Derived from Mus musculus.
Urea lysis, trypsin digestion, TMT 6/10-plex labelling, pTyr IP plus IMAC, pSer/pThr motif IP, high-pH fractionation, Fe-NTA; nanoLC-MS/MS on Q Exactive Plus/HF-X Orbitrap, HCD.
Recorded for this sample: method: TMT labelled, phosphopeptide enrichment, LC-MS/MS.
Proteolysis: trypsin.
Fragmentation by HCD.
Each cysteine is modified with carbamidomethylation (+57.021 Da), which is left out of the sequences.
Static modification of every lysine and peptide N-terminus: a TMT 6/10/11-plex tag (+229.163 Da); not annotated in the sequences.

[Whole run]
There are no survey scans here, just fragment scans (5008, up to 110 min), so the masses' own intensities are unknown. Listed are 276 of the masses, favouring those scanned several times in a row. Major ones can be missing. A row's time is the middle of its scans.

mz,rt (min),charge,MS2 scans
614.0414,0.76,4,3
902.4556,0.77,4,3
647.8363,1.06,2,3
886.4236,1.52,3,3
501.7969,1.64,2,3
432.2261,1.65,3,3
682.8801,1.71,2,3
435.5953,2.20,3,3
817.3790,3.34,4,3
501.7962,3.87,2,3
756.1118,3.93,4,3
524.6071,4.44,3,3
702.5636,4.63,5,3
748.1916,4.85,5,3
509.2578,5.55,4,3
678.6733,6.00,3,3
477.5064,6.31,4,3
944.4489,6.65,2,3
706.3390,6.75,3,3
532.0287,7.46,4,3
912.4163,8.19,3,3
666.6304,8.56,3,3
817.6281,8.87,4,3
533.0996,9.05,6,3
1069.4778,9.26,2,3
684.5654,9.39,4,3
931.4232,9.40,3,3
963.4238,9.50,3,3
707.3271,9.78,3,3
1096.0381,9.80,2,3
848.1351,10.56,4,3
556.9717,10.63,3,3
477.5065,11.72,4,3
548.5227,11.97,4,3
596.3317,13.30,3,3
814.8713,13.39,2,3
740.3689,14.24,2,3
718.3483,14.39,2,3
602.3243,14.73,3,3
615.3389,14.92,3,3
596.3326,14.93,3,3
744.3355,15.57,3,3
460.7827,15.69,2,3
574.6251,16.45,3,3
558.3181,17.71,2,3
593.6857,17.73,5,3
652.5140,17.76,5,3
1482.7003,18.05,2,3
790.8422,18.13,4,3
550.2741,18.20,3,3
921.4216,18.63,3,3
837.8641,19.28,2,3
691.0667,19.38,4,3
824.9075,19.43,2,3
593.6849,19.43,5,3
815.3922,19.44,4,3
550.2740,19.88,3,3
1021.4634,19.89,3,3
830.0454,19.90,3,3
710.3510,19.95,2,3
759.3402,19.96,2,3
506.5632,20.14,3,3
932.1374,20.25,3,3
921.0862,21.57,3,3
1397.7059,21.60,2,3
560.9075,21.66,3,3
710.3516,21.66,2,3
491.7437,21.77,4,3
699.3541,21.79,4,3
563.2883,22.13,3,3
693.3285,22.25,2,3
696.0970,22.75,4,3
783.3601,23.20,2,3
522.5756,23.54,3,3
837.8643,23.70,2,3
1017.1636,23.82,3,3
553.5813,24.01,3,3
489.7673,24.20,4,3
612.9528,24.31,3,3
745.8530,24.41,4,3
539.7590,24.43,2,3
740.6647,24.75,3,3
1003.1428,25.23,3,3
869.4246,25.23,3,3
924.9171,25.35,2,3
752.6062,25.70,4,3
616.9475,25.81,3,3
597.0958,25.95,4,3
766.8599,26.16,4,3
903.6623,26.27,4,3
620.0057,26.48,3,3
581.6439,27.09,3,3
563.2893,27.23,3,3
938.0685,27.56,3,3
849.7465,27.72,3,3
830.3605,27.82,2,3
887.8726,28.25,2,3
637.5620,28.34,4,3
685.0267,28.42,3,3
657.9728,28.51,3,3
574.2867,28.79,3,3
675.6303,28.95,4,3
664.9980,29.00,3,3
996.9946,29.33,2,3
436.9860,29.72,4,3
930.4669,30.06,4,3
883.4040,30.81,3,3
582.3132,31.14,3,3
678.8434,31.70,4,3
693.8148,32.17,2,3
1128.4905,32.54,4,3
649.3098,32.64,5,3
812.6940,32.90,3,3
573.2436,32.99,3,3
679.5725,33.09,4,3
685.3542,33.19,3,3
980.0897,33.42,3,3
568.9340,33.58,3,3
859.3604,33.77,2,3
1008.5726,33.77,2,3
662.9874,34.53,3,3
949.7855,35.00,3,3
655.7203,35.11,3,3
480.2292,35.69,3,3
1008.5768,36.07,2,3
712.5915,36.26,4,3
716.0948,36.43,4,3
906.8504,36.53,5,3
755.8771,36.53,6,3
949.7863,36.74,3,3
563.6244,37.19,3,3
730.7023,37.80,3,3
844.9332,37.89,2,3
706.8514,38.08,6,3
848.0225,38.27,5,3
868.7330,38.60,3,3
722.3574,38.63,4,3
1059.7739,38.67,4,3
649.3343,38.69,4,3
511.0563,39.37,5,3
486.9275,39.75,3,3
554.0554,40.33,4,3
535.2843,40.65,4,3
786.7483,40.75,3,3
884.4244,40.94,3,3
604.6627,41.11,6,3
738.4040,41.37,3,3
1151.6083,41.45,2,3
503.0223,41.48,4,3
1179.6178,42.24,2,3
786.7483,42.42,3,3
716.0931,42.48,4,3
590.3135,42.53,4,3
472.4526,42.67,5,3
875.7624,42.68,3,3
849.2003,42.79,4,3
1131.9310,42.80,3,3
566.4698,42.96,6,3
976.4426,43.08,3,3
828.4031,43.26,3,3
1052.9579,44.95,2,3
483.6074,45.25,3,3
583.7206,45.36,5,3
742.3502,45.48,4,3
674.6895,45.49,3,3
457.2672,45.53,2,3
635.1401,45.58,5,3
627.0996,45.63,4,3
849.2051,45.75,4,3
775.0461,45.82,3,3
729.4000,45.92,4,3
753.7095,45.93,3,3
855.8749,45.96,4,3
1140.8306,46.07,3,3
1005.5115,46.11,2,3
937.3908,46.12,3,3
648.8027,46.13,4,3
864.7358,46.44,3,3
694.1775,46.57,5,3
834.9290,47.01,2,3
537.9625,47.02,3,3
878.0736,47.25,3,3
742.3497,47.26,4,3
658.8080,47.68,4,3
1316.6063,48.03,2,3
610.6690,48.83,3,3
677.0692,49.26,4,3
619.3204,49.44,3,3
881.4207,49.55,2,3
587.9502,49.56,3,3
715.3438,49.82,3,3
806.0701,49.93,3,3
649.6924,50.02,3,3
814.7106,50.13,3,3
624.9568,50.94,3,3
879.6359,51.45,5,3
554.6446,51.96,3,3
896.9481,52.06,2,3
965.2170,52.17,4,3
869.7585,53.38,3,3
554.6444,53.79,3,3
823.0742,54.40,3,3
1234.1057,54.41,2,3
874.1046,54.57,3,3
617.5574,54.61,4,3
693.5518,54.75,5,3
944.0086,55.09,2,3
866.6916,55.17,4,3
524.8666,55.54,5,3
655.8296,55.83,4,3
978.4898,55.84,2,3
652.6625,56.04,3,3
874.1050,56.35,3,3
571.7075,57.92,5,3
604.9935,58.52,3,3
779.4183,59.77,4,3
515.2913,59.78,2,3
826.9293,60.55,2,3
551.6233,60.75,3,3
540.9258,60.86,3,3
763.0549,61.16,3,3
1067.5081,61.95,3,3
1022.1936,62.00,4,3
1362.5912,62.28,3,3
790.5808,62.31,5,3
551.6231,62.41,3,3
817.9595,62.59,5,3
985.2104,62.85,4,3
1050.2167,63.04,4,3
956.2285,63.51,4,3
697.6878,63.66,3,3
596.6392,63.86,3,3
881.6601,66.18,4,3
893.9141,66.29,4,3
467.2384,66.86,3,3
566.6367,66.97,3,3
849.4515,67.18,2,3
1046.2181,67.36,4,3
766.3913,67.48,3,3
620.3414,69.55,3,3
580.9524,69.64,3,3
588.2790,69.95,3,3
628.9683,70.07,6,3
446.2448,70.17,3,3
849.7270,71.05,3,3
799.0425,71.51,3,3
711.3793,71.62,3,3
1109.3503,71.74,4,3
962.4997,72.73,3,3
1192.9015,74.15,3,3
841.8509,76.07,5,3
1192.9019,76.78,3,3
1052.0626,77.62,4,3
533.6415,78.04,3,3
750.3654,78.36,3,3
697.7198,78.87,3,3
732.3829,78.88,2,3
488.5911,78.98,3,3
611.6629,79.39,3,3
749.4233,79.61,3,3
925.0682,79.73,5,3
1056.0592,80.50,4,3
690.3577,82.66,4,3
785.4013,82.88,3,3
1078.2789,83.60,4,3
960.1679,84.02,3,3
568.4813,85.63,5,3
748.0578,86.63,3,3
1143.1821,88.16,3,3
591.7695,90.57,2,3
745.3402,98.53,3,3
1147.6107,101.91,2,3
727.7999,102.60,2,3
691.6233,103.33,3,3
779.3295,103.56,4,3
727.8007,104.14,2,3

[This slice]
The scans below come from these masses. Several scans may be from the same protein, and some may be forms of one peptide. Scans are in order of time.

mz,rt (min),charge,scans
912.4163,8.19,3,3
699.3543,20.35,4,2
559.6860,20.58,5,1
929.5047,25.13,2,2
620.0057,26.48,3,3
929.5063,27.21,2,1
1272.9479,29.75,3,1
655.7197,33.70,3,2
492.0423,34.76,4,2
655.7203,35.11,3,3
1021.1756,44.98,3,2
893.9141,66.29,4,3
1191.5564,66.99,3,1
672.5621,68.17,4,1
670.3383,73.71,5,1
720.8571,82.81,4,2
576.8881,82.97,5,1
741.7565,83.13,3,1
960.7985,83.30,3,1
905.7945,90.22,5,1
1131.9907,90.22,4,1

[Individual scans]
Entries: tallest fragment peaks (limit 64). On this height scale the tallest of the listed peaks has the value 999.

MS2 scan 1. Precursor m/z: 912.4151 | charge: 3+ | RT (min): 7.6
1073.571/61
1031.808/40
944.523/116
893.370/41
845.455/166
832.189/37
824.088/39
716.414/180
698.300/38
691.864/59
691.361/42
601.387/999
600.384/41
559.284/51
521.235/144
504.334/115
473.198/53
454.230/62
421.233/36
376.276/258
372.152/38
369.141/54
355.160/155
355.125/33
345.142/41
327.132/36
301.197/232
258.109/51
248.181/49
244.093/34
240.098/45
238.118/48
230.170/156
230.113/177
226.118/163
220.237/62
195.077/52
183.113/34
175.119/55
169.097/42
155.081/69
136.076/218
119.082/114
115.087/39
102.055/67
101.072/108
Matched peaks: no assignments
Ranking: no confident match

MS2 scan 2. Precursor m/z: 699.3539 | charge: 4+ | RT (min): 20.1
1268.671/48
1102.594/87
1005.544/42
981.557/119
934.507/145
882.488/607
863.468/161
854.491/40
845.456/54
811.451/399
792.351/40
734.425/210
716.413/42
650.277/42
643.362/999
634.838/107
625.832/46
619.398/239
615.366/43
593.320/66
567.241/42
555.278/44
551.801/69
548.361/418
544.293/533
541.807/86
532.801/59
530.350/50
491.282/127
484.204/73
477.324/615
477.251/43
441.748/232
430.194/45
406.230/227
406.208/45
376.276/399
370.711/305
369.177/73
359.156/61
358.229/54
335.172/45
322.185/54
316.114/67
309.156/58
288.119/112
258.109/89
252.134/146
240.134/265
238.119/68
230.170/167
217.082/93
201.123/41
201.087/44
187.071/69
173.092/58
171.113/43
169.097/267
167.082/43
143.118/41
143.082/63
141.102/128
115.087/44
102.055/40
Matched peaks: 376.28 (y1 +K) | 477.32 (y2 +T) | 548.36 (y3 +A) | 619.40 (y4 +A) | 734.43 (y5 +D) | 863.47 (y6 +E) | 934.51 (y7 +A) | 1005.54 (y8 +A) | 1102.59 (y9 +P) | 551.80 (y9++) | 358.23 (b1 +Q) | 544.29 (b3 +AD) | 643.36 (b4 +V) | 811.45 (b6 +PA) | 882.49 (b7 +A) | 981.56 (b8 +V) | 1268.67 (b11 +TDA) | 530.35 (y3-H2O) | 716.41 (y5-H2O) | 845.46 (y6-H2O) | 593.32 (y10-H3PO4++) | 615.37 (a4) | 854.49 (a7) | 115.09 (internal AA-CO) | 141.10 (internal PA-CO) | 143.08 (internal AA) | 143.12 (internal AV-CO) | 169.10 (internal PA) | 171.11 (internal AV) | 173.09 (internal AT) | 187.07 (internal AD) | 201.09 (internal AE) | 201.12 (internal VT) | 217.08 (internal TD) | 240.13 (internal PAA) | 258.11 (internal DAA) | 288.12 (internal TDA) | 316.11 (internal AED) | 359.16 (internal TDAA) | 369.18 (internal PAAE) | 484.20 (internal PAAED) | 555.28 (internal PAAVTD) | 102.06 (Imm-E) | 230.17 (cleaved tag)
Ranking:
#1 QADVPAAVTDAAATT(ph)PAAEDAATK (90%)
#2 QADVPAAVTDAAAT(ph)TPAAEDAATK (5%)
The fragments leave the site open.

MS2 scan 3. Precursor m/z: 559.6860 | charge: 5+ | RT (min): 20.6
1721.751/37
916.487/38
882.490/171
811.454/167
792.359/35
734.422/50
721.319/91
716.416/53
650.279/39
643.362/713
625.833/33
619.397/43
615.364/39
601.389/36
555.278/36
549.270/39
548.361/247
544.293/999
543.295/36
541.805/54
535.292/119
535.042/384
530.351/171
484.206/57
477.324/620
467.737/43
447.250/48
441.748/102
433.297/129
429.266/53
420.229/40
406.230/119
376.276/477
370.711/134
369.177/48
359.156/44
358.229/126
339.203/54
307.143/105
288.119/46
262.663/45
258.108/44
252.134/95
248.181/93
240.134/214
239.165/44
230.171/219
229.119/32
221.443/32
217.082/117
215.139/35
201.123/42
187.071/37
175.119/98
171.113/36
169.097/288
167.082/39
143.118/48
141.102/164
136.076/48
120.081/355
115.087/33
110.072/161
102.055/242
Same neutral mass as scan 2, in a different charge state and at about the same time. Recurring here: that scan's b4, b6, b7, y1, y2, y3, y4 and y5.
Matched peaks: 376.28 (y1 +K) | 477.32 (y2 +T) | 239.17 (y2++) | 548.36 (y3 +A) | 619.40 (y4 +A) | 734.42 (y5 +D) | 358.23 (b1 +Q) | 429.27 (b2 +A) | 544.29 (b3 +D) | 643.36 (b4 +V) | 811.45 (b6 +PA) | 882.49 (b7 +A) | 530.35 (y3-H2O) | 601.39 (y4-H2O) | 716.42 (y5-H2O) | 916.49 (y7-H2O) | 615.36 (a4) | 141.10 (internal PA-CO) | 143.12 (internal AV-CO) | 169.10 (internal PA) | 171.11 (internal AV) | 187.07 (internal AD) | 201.12 (internal VT) | 217.08 (internal TD) | 240.13 (internal PAA) | 258.11 (internal DAA) | 288.12 (internal TDA) | 339.20 (internal VPAA) | 359.16 (internal TDAA) | 369.18 (internal PAAE) | 484.21 (internal PAAED) | 555.28 (internal PAAVTD) | 102.06 (Imm-E) | 230.17 (cleaved tag)
Ranking:
#1 QADVPAAVTDAAATT(ph)PAAEDAATK (60%)
#2 QADVPAAVT(ph)DAAATTPAAEDAATK (15%)
#3 QADVPAAVTDAAAT(ph)TPAAEDAATK (15%)
The fragments leave the site open.

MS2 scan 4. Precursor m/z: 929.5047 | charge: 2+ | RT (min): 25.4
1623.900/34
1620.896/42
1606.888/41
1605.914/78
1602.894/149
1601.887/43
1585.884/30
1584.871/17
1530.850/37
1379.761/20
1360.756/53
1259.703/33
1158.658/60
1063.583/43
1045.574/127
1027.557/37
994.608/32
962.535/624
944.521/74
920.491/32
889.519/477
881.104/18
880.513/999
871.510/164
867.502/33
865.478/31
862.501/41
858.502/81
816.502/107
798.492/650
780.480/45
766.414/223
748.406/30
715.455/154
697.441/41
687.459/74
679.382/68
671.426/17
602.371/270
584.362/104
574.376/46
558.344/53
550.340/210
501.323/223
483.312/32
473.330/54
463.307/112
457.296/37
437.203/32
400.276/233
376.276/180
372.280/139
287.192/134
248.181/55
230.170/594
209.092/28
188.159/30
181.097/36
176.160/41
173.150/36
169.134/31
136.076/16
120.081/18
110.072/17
Matched peaks: 376.28 (y1 +K) | 463.31 (y2 +S) | 550.34 (y3 +S) | 679.38 (y4 +E) | 766.41 (y5 +S) | 865.48 (y6 +V) | 962.54 (y7 +P) | 287.19 (b1 +G) | 400.28 (b2 +L) | 501.32 (b3 +T) | 602.37 (b4 +T) | 715.46 (b5 +L) | 748.41 (y5-H2O) | 944.52 (y7-H2O) | 1045.57 (y8-H3PO4) | 1158.66 (y9-H3PO4) | 1259.70 (y10-H3PO4) | 1360.76 (y11-H3PO4) | 483.31 (b3-H2O) | 584.36 (b4-H2O) | 697.44 (b5-H2O) | 798.49 (b6-H3PO4) | 994.61 (b8-H3PO4) | 372.28 (a2) | 473.33 (a3) | 574.38 (a4) | 687.46 (a5) | 880.51 (prec-H3PO4++) | 920.49 (prec-H2O++) | 230.17 (cleaved tag)
Ranking:
#1 GLTTLT(ph)PVSESSK (99%)

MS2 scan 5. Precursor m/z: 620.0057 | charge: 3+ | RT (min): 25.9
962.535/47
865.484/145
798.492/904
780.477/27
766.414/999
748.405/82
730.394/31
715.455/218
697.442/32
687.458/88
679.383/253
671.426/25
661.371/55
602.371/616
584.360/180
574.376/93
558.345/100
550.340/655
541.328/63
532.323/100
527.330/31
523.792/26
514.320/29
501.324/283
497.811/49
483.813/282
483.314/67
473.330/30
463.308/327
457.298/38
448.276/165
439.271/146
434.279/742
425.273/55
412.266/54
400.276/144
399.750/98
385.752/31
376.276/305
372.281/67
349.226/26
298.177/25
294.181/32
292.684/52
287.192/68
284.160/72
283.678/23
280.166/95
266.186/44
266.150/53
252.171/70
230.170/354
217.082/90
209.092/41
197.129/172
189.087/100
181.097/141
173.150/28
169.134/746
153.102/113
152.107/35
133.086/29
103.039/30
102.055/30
The same neutral mass as scan 4, in a different charge state and at about the same time. Shared peaks include scan 4's b5, y1, y2, y3, y4, y5, y6 and y7.
Matched peaks: 376.28 (y1 +K) | 463.31 (y2 +S) | 550.34 (y3 +S) | 679.38 (y4 +E) | 766.41 (y5 +S) | 865.48 (y6 +V) | 962.54 (y7 +P) | 287.19 (b1 +G) | 400.28 (b2 +L) | 501.32 (b3 +T) | 602.37 (b4 +T) | 715.46 (b5 +L) | 661.37 (y4-H2O) | 748.41 (y5-H2O) | 483.31 (b3-H2O) | 584.36 (b4-H2O) | 697.44 (b5-H2O) | 798.49 (b6-H3PO4) | 372.28 (a2) | 473.33 (a3) | 574.38 (a4) | 687.46 (a5) | 169.13 (internal PV-CO) | 189.09 (internal SE-CO) | 197.13 (internal PV) | 217.08 (internal SE) | 266.15 (internal PVS-H2O) | 284.16 (internal PVS) | 102.06 (Imm-E) | 230.17 (cleaved tag)
Ranking:
#1 GLTTLT(ph)PVSESSK (99%)

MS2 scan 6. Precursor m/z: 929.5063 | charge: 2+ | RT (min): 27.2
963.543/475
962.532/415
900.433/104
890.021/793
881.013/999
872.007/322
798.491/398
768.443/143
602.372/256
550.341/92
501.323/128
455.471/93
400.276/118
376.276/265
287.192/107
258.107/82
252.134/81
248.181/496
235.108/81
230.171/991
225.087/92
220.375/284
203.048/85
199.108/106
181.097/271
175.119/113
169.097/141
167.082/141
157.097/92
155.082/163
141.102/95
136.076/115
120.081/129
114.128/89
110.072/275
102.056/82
Same neutral mass as scan 5, at another charge. Recurring here: that scan's b1, b2, b3, b4, y1, y3 and y7.
Matched peaks: 376.28 (y1 +K) | 550.34 (y3 +SS) | 962.53 (y7) | 287.19 (b1 +G) | 400.28 (b2 +L) | 501.32 (b3 +T) | 602.37 (b4 +T) | 798.49 (b6-H3PO4) | 102.06 (Imm-E) | 230.17 (cleaved tag) | 963.54 (y7 13C)
Ranking:
#1 GLTTLT(ph)PVSESSK (98%)

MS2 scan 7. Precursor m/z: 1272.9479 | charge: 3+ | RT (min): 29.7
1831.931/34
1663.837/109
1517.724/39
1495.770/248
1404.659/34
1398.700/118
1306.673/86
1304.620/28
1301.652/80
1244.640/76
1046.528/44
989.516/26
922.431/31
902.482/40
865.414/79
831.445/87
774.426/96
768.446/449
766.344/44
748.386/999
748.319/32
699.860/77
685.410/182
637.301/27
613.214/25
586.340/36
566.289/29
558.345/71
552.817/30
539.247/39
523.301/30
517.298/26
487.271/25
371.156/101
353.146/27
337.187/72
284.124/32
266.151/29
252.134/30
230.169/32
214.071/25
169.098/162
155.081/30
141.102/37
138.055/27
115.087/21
Matched peaks: no assignments
Ranking: no confident match

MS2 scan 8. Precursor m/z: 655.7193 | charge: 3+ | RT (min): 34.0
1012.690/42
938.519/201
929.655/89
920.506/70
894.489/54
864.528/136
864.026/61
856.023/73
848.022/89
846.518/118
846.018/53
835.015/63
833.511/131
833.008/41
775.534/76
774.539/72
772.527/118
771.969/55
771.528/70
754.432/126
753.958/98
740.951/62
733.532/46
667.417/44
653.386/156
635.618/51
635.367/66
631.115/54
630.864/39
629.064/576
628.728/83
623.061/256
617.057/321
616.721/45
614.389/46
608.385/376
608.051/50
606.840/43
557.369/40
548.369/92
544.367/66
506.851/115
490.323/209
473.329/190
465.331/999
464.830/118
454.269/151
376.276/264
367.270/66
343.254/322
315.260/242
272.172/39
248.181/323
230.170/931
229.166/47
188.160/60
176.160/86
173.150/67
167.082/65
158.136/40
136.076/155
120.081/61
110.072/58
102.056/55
Matched peaks: 376.28 (y1 +K) | 733.53 (y2 +K) | 367.27 (y2++) | 929.66 (y4 +PV) | 465.33 (y4++) | 343.25 (b1 +I) | 490.32 (b2 +F) | 653.39 (b3 +Y) | 754.43 (b4 +T) | 1012.69 (y5-H3PO4) | 506.85 (y5-H3PO4++) | 557.37 (y6-H3PO4++) | 938.52 (b6-H3PO4) | 315.26 (a1) | 623.06 (prec-H3PO4+++) | 120.08 (Imm-F) | 136.08 (Imm-Y) | 230.17 (cleaved tag)
Ranking:
#1 IFYTTT(ph)PVKK (98%)

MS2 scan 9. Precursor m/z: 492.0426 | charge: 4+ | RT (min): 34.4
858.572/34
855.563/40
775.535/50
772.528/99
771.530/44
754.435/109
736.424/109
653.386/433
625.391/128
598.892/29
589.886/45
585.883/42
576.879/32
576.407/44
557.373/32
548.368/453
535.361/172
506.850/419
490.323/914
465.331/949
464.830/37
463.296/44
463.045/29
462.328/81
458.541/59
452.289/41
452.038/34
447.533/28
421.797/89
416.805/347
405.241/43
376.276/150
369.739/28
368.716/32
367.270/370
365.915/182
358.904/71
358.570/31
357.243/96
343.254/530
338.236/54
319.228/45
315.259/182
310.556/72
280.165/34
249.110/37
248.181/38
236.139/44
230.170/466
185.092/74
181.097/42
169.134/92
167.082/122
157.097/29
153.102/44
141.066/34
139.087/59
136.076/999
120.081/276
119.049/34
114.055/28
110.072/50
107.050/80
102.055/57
The same neutral mass as scan 8, in a different charge state and at about the same time. Shared peaks include scan 8's b1, b2, b3, b4, y1, y2++ and y4++.
Matched peaks: 376.28 (y1 +K) | 367.27 (y2++ +K) | 416.81 (y3++ +V) | 465.33 (y4++ +P) | 310.56 (y4+++) | 343.25 (b1 +I) | 490.32 (b2 +F) | 653.39 (b3 +Y) | 754.44 (b4 +T) | 506.85 (y5-H3PO4++) | 557.37 (y6-H3PO4++) | 736.42 (b4-H2O) | 315.26 (a1) | 462.33 (a2) | 625.39 (a3) | 120.08 (Imm-F) | 136.08 (Imm-Y) | 230.17 (cleaved tag)
Ranking:
#1 IFYTTT(ph)PVKK (98%)

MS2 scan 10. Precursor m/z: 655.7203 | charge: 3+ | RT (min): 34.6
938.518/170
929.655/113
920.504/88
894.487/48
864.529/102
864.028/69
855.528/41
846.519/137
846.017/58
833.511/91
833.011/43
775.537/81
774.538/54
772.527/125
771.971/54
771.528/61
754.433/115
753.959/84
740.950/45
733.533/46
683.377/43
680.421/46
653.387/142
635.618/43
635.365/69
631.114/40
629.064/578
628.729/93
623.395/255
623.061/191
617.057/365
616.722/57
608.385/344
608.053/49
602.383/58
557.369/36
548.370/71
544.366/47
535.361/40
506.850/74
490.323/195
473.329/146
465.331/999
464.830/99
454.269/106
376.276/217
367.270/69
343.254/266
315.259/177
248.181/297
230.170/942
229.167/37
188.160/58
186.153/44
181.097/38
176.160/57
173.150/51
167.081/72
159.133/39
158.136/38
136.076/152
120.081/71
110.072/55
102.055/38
The same neutral mass as scan 9, in a different charge state and at about the same time. Recurring here: scan 9's b1, b2, b3, b4, y1, y2++ and y4++.
Matched peaks: 376.28 (y1 +K) | 733.53 (y2 +K) | 367.27 (y2++) | 929.66 (y4 +PV) | 465.33 (y4++) | 343.25 (b1 +I) | 490.32 (b2 +F) | 653.39 (b3 +Y) | 754.43 (b4 +T) | 506.85 (y5-H3PO4++) | 557.37 (y6-H3PO4++) | 938.52 (b6-H3PO4) | 315.26 (a1) | 623.06 (prec-H3PO4+++) | 120.08 (Imm-F) | 136.08 (Imm-Y) | 230.17 (cleaved tag) | 623.40 (prec-H3PO4+++ 13C)
Ranking:
#1 IFYTTT(ph)PVKK (95%)

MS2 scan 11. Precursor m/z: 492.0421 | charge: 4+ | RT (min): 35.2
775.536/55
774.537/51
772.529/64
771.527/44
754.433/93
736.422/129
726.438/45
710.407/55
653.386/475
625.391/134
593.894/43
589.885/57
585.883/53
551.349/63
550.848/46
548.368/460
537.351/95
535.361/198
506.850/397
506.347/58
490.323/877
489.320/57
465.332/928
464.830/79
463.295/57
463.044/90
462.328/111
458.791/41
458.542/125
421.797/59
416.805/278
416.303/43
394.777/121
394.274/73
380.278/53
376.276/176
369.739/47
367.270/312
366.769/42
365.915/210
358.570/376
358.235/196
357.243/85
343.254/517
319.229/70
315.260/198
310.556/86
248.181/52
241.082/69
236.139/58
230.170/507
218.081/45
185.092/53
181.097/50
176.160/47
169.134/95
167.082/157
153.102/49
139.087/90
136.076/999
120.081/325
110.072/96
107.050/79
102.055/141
The same neutral mass as scan 10, at another charge. Recurring here: that scan's b1, b2, b3, b4, y1, y2++ and y4++.
Matched peaks: 376.28 (y1 +K) | 367.27 (y2++ +K) | 416.81 (y3++ +V) | 465.33 (y4++ +P) | 310.56 (y4+++) | 343.25 (b1 +I) | 490.32 (b2 +F) | 653.39 (b3 +Y) | 754.43 (b4 +T) | 506.85 (y5-H3PO4++) | 736.42 (b4-H2O) | 315.26 (a1) | 462.33 (a2) | 625.39 (a3) | 726.44 (a4) | 120.08 (Imm-F) | 136.08 (Imm-Y) | 230.17 (cleaved tag)
Ranking:
#1 IFYTTT(ph)PVKK (98%)

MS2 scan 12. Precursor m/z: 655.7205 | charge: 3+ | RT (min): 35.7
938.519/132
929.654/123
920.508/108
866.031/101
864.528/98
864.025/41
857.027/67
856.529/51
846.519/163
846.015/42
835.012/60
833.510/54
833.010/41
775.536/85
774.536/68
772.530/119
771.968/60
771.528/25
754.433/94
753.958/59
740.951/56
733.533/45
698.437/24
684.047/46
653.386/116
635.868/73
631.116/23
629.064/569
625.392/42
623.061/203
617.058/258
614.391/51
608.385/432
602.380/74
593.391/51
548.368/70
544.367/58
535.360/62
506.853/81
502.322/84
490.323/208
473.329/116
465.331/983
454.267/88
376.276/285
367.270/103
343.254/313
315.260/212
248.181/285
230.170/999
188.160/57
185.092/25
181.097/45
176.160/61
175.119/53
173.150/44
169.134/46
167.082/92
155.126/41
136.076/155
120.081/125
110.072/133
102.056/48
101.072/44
Same neutral mass as scan 11, in a different charge state. Recurring here: that scan's b1, b2, b3, b4, y1, y2++ and y4++.
Matched peaks: 376.28 (y1 +K) | 733.53 (y2 +K) | 367.27 (y2++) | 929.65 (y4 +PV) | 465.33 (y4++) | 343.25 (b1 +I) | 490.32 (b2 +F) | 653.39 (b3 +Y) | 754.43 (b4 +T) | 506.85 (y5-H3PO4++) | 938.52 (b6-H3PO4) | 315.26 (a1) | 625.39 (a3) | 623.06 (prec-H3PO4+++) | 120.08 (Imm-F) | 136.08 (Imm-Y) | 230.17 (cleaved tag)
Ranking:
#1 IFYTTT(ph)PVKK (90%)
#2 IFYTT(ph)TPVKK (5%)
The fragments leave the site open.

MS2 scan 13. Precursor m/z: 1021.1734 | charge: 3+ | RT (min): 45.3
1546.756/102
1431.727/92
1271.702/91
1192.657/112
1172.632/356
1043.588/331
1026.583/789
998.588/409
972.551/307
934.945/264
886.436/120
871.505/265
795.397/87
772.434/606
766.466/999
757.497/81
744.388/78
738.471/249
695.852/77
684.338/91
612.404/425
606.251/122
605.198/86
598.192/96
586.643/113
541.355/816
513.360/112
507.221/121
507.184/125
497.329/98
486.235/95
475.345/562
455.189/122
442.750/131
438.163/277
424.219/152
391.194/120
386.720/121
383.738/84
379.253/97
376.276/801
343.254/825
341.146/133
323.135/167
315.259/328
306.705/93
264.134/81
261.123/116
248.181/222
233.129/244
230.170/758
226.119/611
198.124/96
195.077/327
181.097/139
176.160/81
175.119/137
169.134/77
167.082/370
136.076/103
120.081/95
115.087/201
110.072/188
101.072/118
Matched peaks: 376.28 (y1 +K) | 475.35 (y2 +V) | 612.40 (y3 +H) | 306.71 (y3++) | 772.43 (y4 +C) | 386.72 (y4++) | 871.51 (y5 +V) | 972.55 (y6 +T) | 1043.59 (y7 +A) | 1172.63 (y8 +E) | 1271.70 (y9 +V) | 1431.73 (y10 +C) | 1546.76 (y11 +D) | 886.44 (y13++ +PQ) | 343.25 (b1 +L) | 541.36 (b3 +PT) | 766.47 (b5 +PQ) | 1026.58 (b7 +PY) | 1192.66 (b9-H3PO4) | 315.26 (a1) | 513.36 (a3) | 738.47 (a5) | 998.59 (a7) | 198.12 (internal PQ-CO) | 226.12 (internal PQ) | 233.13 (internal PY-CO) | 261.12 (internal PY) | 341.15 (internal PQD) | 424.22 (internal PTPQ) | 486.24 (internal PQPY) | 605.20 (internal PS(ph)PQD) | 684.34 (internal PTPQPY) | 101.07 (Imm-Q) | 110.07 (Imm-H) | 136.08 (Imm-Y) | 230.17 (cleaved tag)
Ranking:
#1 LPTPQPYPS(ph)PQDCVEATVCHVK (99%)

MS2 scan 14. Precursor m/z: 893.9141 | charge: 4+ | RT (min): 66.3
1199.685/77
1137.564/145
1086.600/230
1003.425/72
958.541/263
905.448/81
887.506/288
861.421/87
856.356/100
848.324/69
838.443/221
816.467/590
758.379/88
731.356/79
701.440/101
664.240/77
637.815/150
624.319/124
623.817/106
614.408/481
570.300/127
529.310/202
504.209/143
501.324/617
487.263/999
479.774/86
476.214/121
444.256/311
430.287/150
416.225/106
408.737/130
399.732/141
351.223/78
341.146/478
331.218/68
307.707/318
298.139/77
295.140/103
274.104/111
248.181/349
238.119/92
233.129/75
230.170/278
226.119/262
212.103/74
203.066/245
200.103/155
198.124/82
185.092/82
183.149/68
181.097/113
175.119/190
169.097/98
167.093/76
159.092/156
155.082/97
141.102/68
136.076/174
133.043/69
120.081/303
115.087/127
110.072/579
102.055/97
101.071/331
Matched peaks: 175.12 (y1 +R) | 487.26 (y5) | 856.36 (y8 +STT(ph)) | 1003.43 (y9 +F) | 331.22 (b1 +T) | 430.29 (b2 +V) | 501.32 (b3 +A) | 614.41 (b4 +I) | 701.44 (b5 +S) | 816.47 (b6 +D) | 887.51 (b7 +A) | 958.54 (b8 +A) | 1086.60 (b9 +Q) | 1199.69 (b10 +L) | 570.30 (y6-H3PO4) | 758.38 (y8-H3PO4) | 905.45 (y9-H3PO4) | 155.08 (internal PG) | 198.12 (internal PQ-CO) | 200.10 (internal AQ) | 203.07 (internal SD) | 212.10 (internal PGG) | 226.12 (internal PQ) | 274.10 (internal SDA) | 341.15 (internal PQD) | 504.21 (internal PQDY) | 664.24 (internal PQDYC) | 101.07 (Imm-Q) | 120.08 (Imm-F) | 133.04 (Imm-C(cam)) | 136.08 (Imm-Y) | 230.17 (cleaved tag)
Ranking:
#1 TVAISDAAQLPQDYCTT(ph)PGGTLFSTT(ph)PGGTR (50%)
#2 TVAISDAAQLPQDYCTTPGGT(ph)LFSTT(ph)PGGTR (20%)
#3 TVAISDAAQLPQDY(ph)CTTPGGTLFSTT(ph)PGGTR (10%)
#4 TVAISDAAQLPQDYCT(ph)TPGGTLFSTT(ph)PGGTR (10%)
The fragments leave the site open.

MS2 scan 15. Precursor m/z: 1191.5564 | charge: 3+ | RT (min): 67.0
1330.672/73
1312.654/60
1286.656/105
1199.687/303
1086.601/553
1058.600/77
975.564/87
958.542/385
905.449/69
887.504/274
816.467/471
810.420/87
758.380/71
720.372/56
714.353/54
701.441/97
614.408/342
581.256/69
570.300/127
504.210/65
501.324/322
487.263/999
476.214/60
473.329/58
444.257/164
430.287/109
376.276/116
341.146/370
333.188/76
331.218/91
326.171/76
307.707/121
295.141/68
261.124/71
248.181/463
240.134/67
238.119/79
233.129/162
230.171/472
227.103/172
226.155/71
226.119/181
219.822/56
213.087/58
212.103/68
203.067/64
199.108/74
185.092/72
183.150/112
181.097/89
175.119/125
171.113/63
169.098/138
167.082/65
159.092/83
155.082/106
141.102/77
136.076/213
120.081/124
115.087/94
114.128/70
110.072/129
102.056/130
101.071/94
Matched peaks: 175.12 (y1 +R) | 333.19 (y3 +GT) | 487.26 (y5 +PG) | 331.22 (b1 +T) | 430.29 (b2 +V) | 501.32 (b3 +A) | 614.41 (b4 +I) | 701.44 (b5 +S) | 816.47 (b6 +D) | 887.50 (b7 +A) | 958.54 (b8 +A) | 1086.60 (b9 +Q) | 1199.69 (b10 +L) | 570.30 (y6-H3PO4) | 758.38 (y8-H3PO4) | 905.45 (y9-H3PO4) | 1330.67 (y14-H3PO4) | 473.33 (a3) | 1058.60 (a9) | 155.08 (internal PG) | 171.11 (internal VA) | 203.07 (internal SD) | 212.10 (internal PGG) | 226.12 (internal PQ) | 341.15 (internal PQD) | 504.21 (internal PQDY) | 101.07 (Imm-Q) | 120.08 (Imm-F) | 136.08 (Imm-Y) | 230.17 (cleaved tag)
Ranking:
#1 TVAISDAAQLPQDYCTT(ph)PGGTLFSTT(ph)PGGTR (55%)
#2 TVAISDAAQLPQDY(ph)CTTPGGTLFSTT(ph)PGGTR (25%)
#3 TVAISDAAQLPQDYCT(ph)TPGGTLFSTT(ph)PGGTR (15%)
The fragments leave the site open.

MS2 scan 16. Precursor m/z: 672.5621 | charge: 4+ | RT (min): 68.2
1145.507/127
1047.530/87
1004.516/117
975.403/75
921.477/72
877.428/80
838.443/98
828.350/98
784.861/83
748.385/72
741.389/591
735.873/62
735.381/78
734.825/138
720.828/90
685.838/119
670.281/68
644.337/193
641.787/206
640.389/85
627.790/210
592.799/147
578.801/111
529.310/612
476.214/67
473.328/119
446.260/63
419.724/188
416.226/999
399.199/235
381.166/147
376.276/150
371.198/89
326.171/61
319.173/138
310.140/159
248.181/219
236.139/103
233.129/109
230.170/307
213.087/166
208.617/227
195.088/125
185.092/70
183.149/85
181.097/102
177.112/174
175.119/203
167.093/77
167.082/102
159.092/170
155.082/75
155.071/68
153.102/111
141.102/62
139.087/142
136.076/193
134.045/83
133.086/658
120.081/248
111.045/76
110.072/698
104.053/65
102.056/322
Matched peaks: 175.12 (y1 +R) | 319.17 (y3 +GS) | 416.23 (y4 +P) | 208.62 (y4++) | 529.31 (y5 +I) | 644.34 (y6 +D) | 741.39 (y7 +P) | 371.20 (y7++) | 838.44 (y8 +P) | 419.72 (y8++) | 975.40 (b7) | 1145.51 (b9 +LG) | 641.79 (b10++ +H) | 734.83 (b11++ +W) | 399.20 (y4-NH3) | 921.48 (y9-H3PO4) | 446.26 (b2-H3PO4) | 670.28 (b4-H2O) | 748.39 (b6-H3PO4) | 828.35 (b6-H2O) | 877.43 (b7-H3PO4) | 1047.53 (b9-H3PO4) | 592.80 (b10-H3PO4++) | 685.84 (b11-H3PO4++) | 155.08 (internal PG) | 167.09 (internal GH-CO) | 185.09 (internal PD-CO) | 195.09 (internal GH) | 213.09 (internal PD) | 310.14 (internal PPD) | 326.17 (internal PDI) | 381.17 (internal GHW) | 102.06 (Imm-E) | 110.07 (Imm-H) | 120.08 (Imm-F) | 159.09 (Imm-W) | 230.17 (cleaved tag)
Ranking:
#1 S(ph)FGSGTELGHWVTT(ph)PPDIPGSR (80%)
#2 SFGS(ph)GTELGHWVTT(ph)PPDIPGSR (10%)
The fragments leave the site open.

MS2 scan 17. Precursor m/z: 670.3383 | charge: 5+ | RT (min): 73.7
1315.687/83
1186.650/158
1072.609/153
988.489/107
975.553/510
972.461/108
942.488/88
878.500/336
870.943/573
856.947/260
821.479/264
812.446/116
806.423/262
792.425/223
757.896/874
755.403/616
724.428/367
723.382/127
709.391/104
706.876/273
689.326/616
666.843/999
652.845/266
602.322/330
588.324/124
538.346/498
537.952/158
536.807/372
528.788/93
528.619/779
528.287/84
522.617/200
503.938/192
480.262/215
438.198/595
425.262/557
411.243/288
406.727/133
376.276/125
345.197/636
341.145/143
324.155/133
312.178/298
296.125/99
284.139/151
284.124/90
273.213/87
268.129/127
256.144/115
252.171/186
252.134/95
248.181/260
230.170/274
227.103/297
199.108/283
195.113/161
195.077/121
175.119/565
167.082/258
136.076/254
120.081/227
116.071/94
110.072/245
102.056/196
Matched peaks: 175.12 (y1 +R) | 312.18 (y2 +H) | 425.26 (y3 +L) | 538.35 (y4 +I) | 724.43 (y5 +W) | 821.48 (y6 +P) | 411.24 (y6++) | 878.50 (y7 +G) | 975.55 (y8 +P) | 1072.61 (y9 +P) | 536.81 (y9++) | 1186.65 (y11 +GG) | 1315.69 (y12 +E) | 706.88 (y13++ +P) | 755.40 (y14++ +P) | 503.94 (y14+++) | 345.20 (b1 +D) | 812.45 (b5) | 406.73 (b5++) | 480.26 (b6++ +F) | 528.79 (b7++ +P) | 602.32 (b8++ +F) | 666.84 (b9++ +E) | 723.38 (b10++ +L) | 942.49 (b6-NH3) | 757.90 (b11-H3PO4++) | 806.42 (b12-H3PO4++) | 870.94 (b13-H3PO4++) | 195.11 (internal PP) | 199.11 (internal PE-CO) | 227.10 (internal PE) | 252.13 (internal GPP) | 256.14 (internal PW-CO) | 284.12 (internal PEG) | 284.14 (internal PW) | 324.16 (internal PEP) | 341.15 (internal PEGG) | 438.20 (internal PPEGG) | 102.06 (Imm-E) | 110.07 (Imm-H) | 120.08 (Imm-F) | 230.17 (cleaved tag)
Ranking:
#1 DPVRDFPFELS(ph)PEPPEGGPPGPWILHR (99%)

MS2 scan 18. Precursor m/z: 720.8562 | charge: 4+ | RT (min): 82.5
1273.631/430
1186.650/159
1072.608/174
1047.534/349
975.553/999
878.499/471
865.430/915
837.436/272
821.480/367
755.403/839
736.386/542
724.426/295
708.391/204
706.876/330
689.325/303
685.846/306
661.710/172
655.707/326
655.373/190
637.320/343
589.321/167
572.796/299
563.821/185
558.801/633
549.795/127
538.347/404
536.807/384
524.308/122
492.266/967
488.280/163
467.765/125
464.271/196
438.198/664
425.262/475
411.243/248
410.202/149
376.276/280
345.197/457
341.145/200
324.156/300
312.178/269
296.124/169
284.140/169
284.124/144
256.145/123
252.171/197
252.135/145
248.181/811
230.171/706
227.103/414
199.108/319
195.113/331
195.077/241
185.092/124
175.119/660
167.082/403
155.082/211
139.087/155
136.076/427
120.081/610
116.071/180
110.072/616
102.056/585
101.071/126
Relative to scan 17, this peptide measures about 467.26 Da lighter. The peaks in common include that scan's y6++, y7, y8, y9, y9++, y11, y13++ and y14++.
Matched peaks: 175.12 (y1 +R) | 312.18 (y2 +H) | 425.26 (y3 +L) | 538.35 (y4 +I) | 724.43 (y5 +W) | 821.48 (y6 +P) | 411.24 (y6++) | 878.50 (y7 +G) | 975.55 (y8 +P) | 488.28 (y8++) | 1072.61 (y9 +P) | 536.81 (y9++) | 1186.65 (y11 +GG) | 706.88 (y13++ +PE) | 755.40 (y14++ +P) | 345.20 (b1 +D) | 492.27 (b2 +F) | 589.32 (b3 +P) | 736.39 (b4 +F) | 865.43 (b5 +E) | 1047.53 (b7-H3PO4) | 1273.63 (b9-H3PO4) | 464.27 (a2) | 708.39 (a4) | 837.44 (a5) | 155.08 (internal GP) | 195.11 (internal PP) | 199.11 (internal PE-CO) | 227.10 (internal PE) | 252.14 (internal GPP) | 256.15 (internal PW-CO) | 284.12 (internal PEG) | 284.14 (internal PW) | 324.16 (internal PEP) | 341.15 (internal PEGG) | 438.20 (internal PPEGG) | 102.06 (Imm-E) | 110.07 (Imm-H) | 120.08 (Imm-F) | 230.17 (cleaved tag)
Ranking:
#1 DFPFELS(ph)PEPPEGGPPGPWILHR (99%)

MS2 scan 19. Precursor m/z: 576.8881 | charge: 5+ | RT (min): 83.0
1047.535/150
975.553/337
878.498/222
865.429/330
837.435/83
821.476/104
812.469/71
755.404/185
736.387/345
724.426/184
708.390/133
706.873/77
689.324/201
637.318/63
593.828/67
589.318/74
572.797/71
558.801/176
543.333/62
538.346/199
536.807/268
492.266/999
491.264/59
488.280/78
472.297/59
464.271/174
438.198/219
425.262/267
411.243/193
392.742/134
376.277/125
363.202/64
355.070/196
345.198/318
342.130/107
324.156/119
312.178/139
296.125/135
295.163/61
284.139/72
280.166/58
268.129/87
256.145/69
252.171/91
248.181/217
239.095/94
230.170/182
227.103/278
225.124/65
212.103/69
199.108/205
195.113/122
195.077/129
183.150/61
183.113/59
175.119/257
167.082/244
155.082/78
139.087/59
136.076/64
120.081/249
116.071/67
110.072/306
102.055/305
Same neutral mass as scan 18, at another charge and at about the same time. Shared peaks include scan 18's y6, y6++, y7, y8, y8++, y9++, y13++ and y14++.
Matched peaks: 175.12 (y1 +R) | 312.18 (y2 +H) | 425.26 (y3 +L) | 538.35 (y4 +I) | 724.43 (y5 +W) | 821.48 (y6 +P) | 411.24 (y6++) | 878.50 (y7 +G) | 975.55 (y8 +P) | 488.28 (y8++) | 536.81 (y9++ +P) | 593.83 (y11++ +GG) | 706.87 (y13++ +PE) | 755.40 (y14++ +P) | 345.20 (b1 +D) | 492.27 (b2 +F) | 589.32 (b3 +P) | 736.39 (b4 +F) | 865.43 (b5 +E) | 1047.54 (b7-H3PO4) | 464.27 (a2) | 708.39 (a4) | 837.44 (a5) | 155.08 (internal GP) | 195.11 (internal PP) | 199.11 (internal PE-CO) | 212.10 (internal GGP) | 227.10 (internal PE) | 256.15 (internal PW-CO) | 284.14 (internal PW) | 324.16 (internal PEP) | 438.20 (internal PPEGG) | 102.06 (Imm-E) | 110.07 (Imm-H) | 120.08 (Imm-F) | 230.17 (cleaved tag)
Ranking:
#1 DFPFELS(ph)PEPPEGGPPGPWILHR (99%)

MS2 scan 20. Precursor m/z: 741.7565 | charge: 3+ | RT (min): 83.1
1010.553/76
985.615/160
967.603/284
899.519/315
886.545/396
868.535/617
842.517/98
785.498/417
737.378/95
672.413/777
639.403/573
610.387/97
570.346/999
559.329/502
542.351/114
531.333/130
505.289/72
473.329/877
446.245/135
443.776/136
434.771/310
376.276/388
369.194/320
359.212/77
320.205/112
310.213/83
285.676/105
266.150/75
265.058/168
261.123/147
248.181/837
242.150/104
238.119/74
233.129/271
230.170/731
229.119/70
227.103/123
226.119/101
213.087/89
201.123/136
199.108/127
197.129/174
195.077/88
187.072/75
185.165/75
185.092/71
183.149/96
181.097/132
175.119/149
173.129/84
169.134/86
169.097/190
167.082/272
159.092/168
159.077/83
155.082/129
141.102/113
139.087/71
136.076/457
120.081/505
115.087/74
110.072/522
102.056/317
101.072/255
Matched peaks: 376.28 (y1 +K) | 473.33 (y2 +P) | 737.38 (y4 +PS(ph)) | 369.19 (y4++) | 359.21 (b1 +E) | 446.25 (b2 +S) | 559.33 (b3 +I) | 672.41 (b4 +L) | 785.50 (b5 +L) | 886.55 (b6 +T) | 985.62 (b7 +V) | 542.35 (y3-H3PO4) | 639.40 (y4-H3PO4) | 320.21 (y4-H3PO4++) | 899.52 (y6-H3PO4) | 868.54 (b6-H2O) | 967.60 (b7-H2O) | 531.33 (a3) | 173.13 (internal SI-CO) | 201.12 (internal SI) | 226.12 (internal QP) | 233.13 (internal PY-CO) | 242.15 (internal IQ) | 261.12 (internal PY) | 265.06 (internal PS(ph)) | 101.07 (Imm-Q) | 102.06 (Imm-E) | 136.08 (Imm-Y) | 230.17 (cleaved tag)
Ranking:
#1 ESILLTVIQPYPS(ph)PK (99%)

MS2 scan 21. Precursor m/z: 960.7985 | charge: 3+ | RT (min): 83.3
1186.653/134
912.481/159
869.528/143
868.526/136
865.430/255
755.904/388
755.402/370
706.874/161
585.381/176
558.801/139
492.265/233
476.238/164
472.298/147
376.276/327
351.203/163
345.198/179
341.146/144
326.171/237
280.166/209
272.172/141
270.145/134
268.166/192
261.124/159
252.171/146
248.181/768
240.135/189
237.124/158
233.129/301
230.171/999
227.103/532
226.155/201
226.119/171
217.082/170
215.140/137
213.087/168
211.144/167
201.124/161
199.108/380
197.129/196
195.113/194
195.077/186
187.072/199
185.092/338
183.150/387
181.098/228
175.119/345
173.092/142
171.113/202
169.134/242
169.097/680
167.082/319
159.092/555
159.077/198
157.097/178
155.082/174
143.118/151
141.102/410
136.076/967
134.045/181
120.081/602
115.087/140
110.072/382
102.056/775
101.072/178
The same neutral mass as scan 18, at another charge. Recurring here: scan 18's b1, b2, b5, y1, y11, y13++ and y14++.
Matched peaks: 175.12 (y1 +R) | 1186.65 (y11) | 706.87 (y13++ +PE) | 755.40 (y14++ +P) | 345.20 (b1 +D) | 492.27 (b2 +F) | 865.43 (b5 +PFE) | 102.06 (Imm-E) | 110.07 (Imm-H) | 120.08 (Imm-F) | 159.09 (Imm-W) | 230.17 (cleaved tag) | 755.90 (y14++ 13C)
Ranking:
#1 DFPFELS(ph)PEPPEGGPPGPWILHR (90%)

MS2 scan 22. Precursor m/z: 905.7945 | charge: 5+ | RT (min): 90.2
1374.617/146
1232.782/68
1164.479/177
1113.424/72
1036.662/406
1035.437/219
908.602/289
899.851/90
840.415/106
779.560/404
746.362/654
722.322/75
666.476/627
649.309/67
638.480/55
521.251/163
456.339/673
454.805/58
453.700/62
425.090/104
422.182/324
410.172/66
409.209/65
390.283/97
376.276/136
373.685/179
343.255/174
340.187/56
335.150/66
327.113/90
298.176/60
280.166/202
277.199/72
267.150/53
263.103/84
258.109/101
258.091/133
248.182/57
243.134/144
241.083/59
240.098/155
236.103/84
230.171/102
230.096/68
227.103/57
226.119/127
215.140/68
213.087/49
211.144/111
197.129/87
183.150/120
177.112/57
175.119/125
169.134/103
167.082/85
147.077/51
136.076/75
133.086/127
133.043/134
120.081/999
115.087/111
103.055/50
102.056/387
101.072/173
Matched peaks: 175.12 (y1 +R) | 335.15 (y2 +C) | 422.18 (y3 +S) | 521.25 (y4 +V) | 649.31 (y5 +Q) | 746.36 (y6 +P) | 373.69 (y6++) | 453.70 (y7++ +C) | 1035.44 (y8 +E) | 1164.48 (y9 +E) | 1374.62 (y11 +PL) | 899.85 (y14++ +PCS(ph)) | 343.26 (b1 +L) | 456.34 (b2 +I) | 666.48 (b4 +PL) | 779.56 (b5 +L) | 908.60 (b6 +E) | 1036.66 (b7 +Q) | 1232.78 (b9 +PV) | 722.32 (y12-H3PO4++) | 638.48 (a4) | 169.13 (internal PV-CO) | 183.15 (internal IP-CO) | 197.13 (internal PV) | 211.14 (internal IP) | 215.14 (internal LE-CO) | 226.12 (internal QP) | 230.10 (internal PC-CO) | 240.10 (internal EQ-H2O) | 243.13 (internal LE) | 258.09 (internal PC) | 258.11 (internal EQ) | 263.10 (internal FD) | 280.17 (internal PVT-H2O) | 298.18 (internal PVT) | 340.19 (internal PLE) | 410.17 (internal FFD) | 425.09 (internal PCS(ph)) | 101.07 (Imm-Q) | 102.06 (Imm-E) | 120.08 (Imm-F) | 133.04 (Imm-C(cam)) | 230.17 (cleaved tag)
Ranking:
#1 LIPLLEQPVTEDDS(ph)EEEFFDAPCS(ph)PLEECPQVSCR (50%)
#2 LIPLLEQPVT(ph)EDDSEEEFFDAPCS(ph)PLEECPQVSCR (45%)
The fragments leave the site open.

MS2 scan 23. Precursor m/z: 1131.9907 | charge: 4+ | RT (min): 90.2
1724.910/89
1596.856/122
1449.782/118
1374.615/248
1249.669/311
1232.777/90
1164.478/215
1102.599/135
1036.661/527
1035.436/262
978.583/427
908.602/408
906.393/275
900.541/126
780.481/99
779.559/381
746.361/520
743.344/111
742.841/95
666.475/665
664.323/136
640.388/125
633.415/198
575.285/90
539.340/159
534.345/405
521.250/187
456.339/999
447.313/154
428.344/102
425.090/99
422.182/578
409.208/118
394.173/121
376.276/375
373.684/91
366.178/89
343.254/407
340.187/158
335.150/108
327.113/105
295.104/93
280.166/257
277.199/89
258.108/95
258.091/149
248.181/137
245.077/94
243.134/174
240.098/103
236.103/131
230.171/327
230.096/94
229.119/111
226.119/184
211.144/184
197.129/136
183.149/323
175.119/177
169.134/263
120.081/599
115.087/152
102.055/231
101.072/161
Matched peaks: 175.12 (y1 +R) | 335.15 (y2 +C) | 422.18 (y3 +S) | 521.25 (y4 +V) | 746.36 (y6 +PQ) | 373.68 (y6++) | 906.39 (y7 +C) | 1035.44 (y8 +E) | 1164.48 (y9 +E) | 1374.62 (y11 +PL) | 343.25 (b1 +L) | 456.34 (b2 +I) | 666.48 (b4 +PL) | 779.56 (b5 +L) | 908.60 (b6 +E) | 1036.66 (b7 +Q) | 1232.78 (b9 +PV) | 428.34 (a2) | 169.13 (internal PV-CO) | 183.15 (internal IP-CO) | 197.13 (internal PV) | 211.14 (internal IP) | 226.12 (internal QP) | 230.10 (internal PC-CO) | 240.10 (internal EQ-H2O) | 243.13 (internal LE) | 245.08 (internal ED) | 258.09 (internal PC) | 258.11 (internal EQ) | 340.19 (internal PLE) | 425.09 (internal PCS(ph)) | 101.07 (Imm-Q) | 102.06 (Imm-E) | 120.08 (Imm-F) | 230.17 (cleaved tag)
Ranking:
#1 LIPLLEQPVT(ph)EDDSEEEFFDAPCS(ph)PLEECPQVSCR (40%)
#2 LIPLLEQPVTEDDS(ph)EEEFFDAPCS(ph)PLEECPQVSCR (40%)
#3 LIPLLEQPVT(ph)EDDS(ph)EEEFFDAPCSPLEECPQVSCR (10%)
The fragments leave the site open.

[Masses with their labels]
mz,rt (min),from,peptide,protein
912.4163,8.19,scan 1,not assigned,-
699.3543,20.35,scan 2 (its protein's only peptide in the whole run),QADVPAAVTDAAATT(ph)PAAEDAATK (site uncertain),Gap43 (rests on one peptide)
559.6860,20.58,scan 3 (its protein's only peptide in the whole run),QADVPAAVTDAAATT(ph)PAAEDAATK (site uncertain),Gap43 (rests on one peptide)
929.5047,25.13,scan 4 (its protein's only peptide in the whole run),GLTTLT(ph)PVSESSK,Slc6a8 (rests on one peptide)
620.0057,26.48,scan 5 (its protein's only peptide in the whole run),GLTTLT(ph)PVSESSK,Slc6a8 (rests on one peptide)
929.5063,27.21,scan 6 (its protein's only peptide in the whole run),GLTTLT(ph)PVSESSK,Slc6a8 (rests on one peptide)
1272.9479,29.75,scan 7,not assigned,-
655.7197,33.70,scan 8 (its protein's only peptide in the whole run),IFYTTT(ph)PVKK,Lactb2 (rests on one peptide)
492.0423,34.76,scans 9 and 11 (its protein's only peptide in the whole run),IFYTTT(ph)PVKK,Lactb2 (rests on one peptide)
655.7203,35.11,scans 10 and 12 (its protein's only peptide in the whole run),IFYTTT(ph)PVKK,Lactb2 (rests on one peptide)
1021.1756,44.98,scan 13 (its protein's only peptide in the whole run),LPTPQPYPS(ph)PQDCVEATVCHVK,Aifm3 (rests on one peptide)
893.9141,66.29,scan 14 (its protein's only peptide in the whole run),TVAISDAAQLPQDYCTT(ph)PGGTLFSTT(ph)PGGTR (site uncertain),Eif4ebp2 (rests on one peptide)
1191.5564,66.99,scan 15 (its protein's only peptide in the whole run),TVAISDAAQLPQDYCTT(ph)PGGTLFSTT(ph)PGGTR (site uncertain),Eif4ebp2 (rests on one peptide)
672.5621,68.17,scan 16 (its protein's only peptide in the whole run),S(ph)FGSGTELGHWVTT(ph)PPDIPGSR (site uncertain),Slc25a46 (rests on one peptide)
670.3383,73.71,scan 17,DPVRDFPFELS(ph)PEPPEGGPPGPWILHR,Scyl1
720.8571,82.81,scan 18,DFPFELS(ph)PEPPEGGPPGPWILHR,Scyl1
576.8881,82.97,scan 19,DFPFELS(ph)PEPPEGGPPGPWILHR,Scyl1
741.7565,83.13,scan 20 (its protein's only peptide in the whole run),ESILLTVIQPYPS(ph)PK,Frmpd4 (rests on one peptide)
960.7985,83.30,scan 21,DFPFELS(ph)PEPPEGGPPGPWILHR,Scyl1
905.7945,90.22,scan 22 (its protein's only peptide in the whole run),LIPLLEQPVTEDDS(ph)EEEFFDAPCS(ph)PLEECPQVSCR (site uncertain),Vps13a (rests on one peptide)
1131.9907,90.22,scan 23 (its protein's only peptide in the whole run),LIPLLEQPVT(ph)EDDSEEEFFDAPCS(ph)PLEECPQVSCR (site uncertain),Vps13a (rests on one peptide)

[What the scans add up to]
- Scans 17, 18, 19 and 21: 2 peptides of N-terminal kinase-like protein (Scyl1, Q9EQC5). These scans cover residues 7-33 of its 806 residues.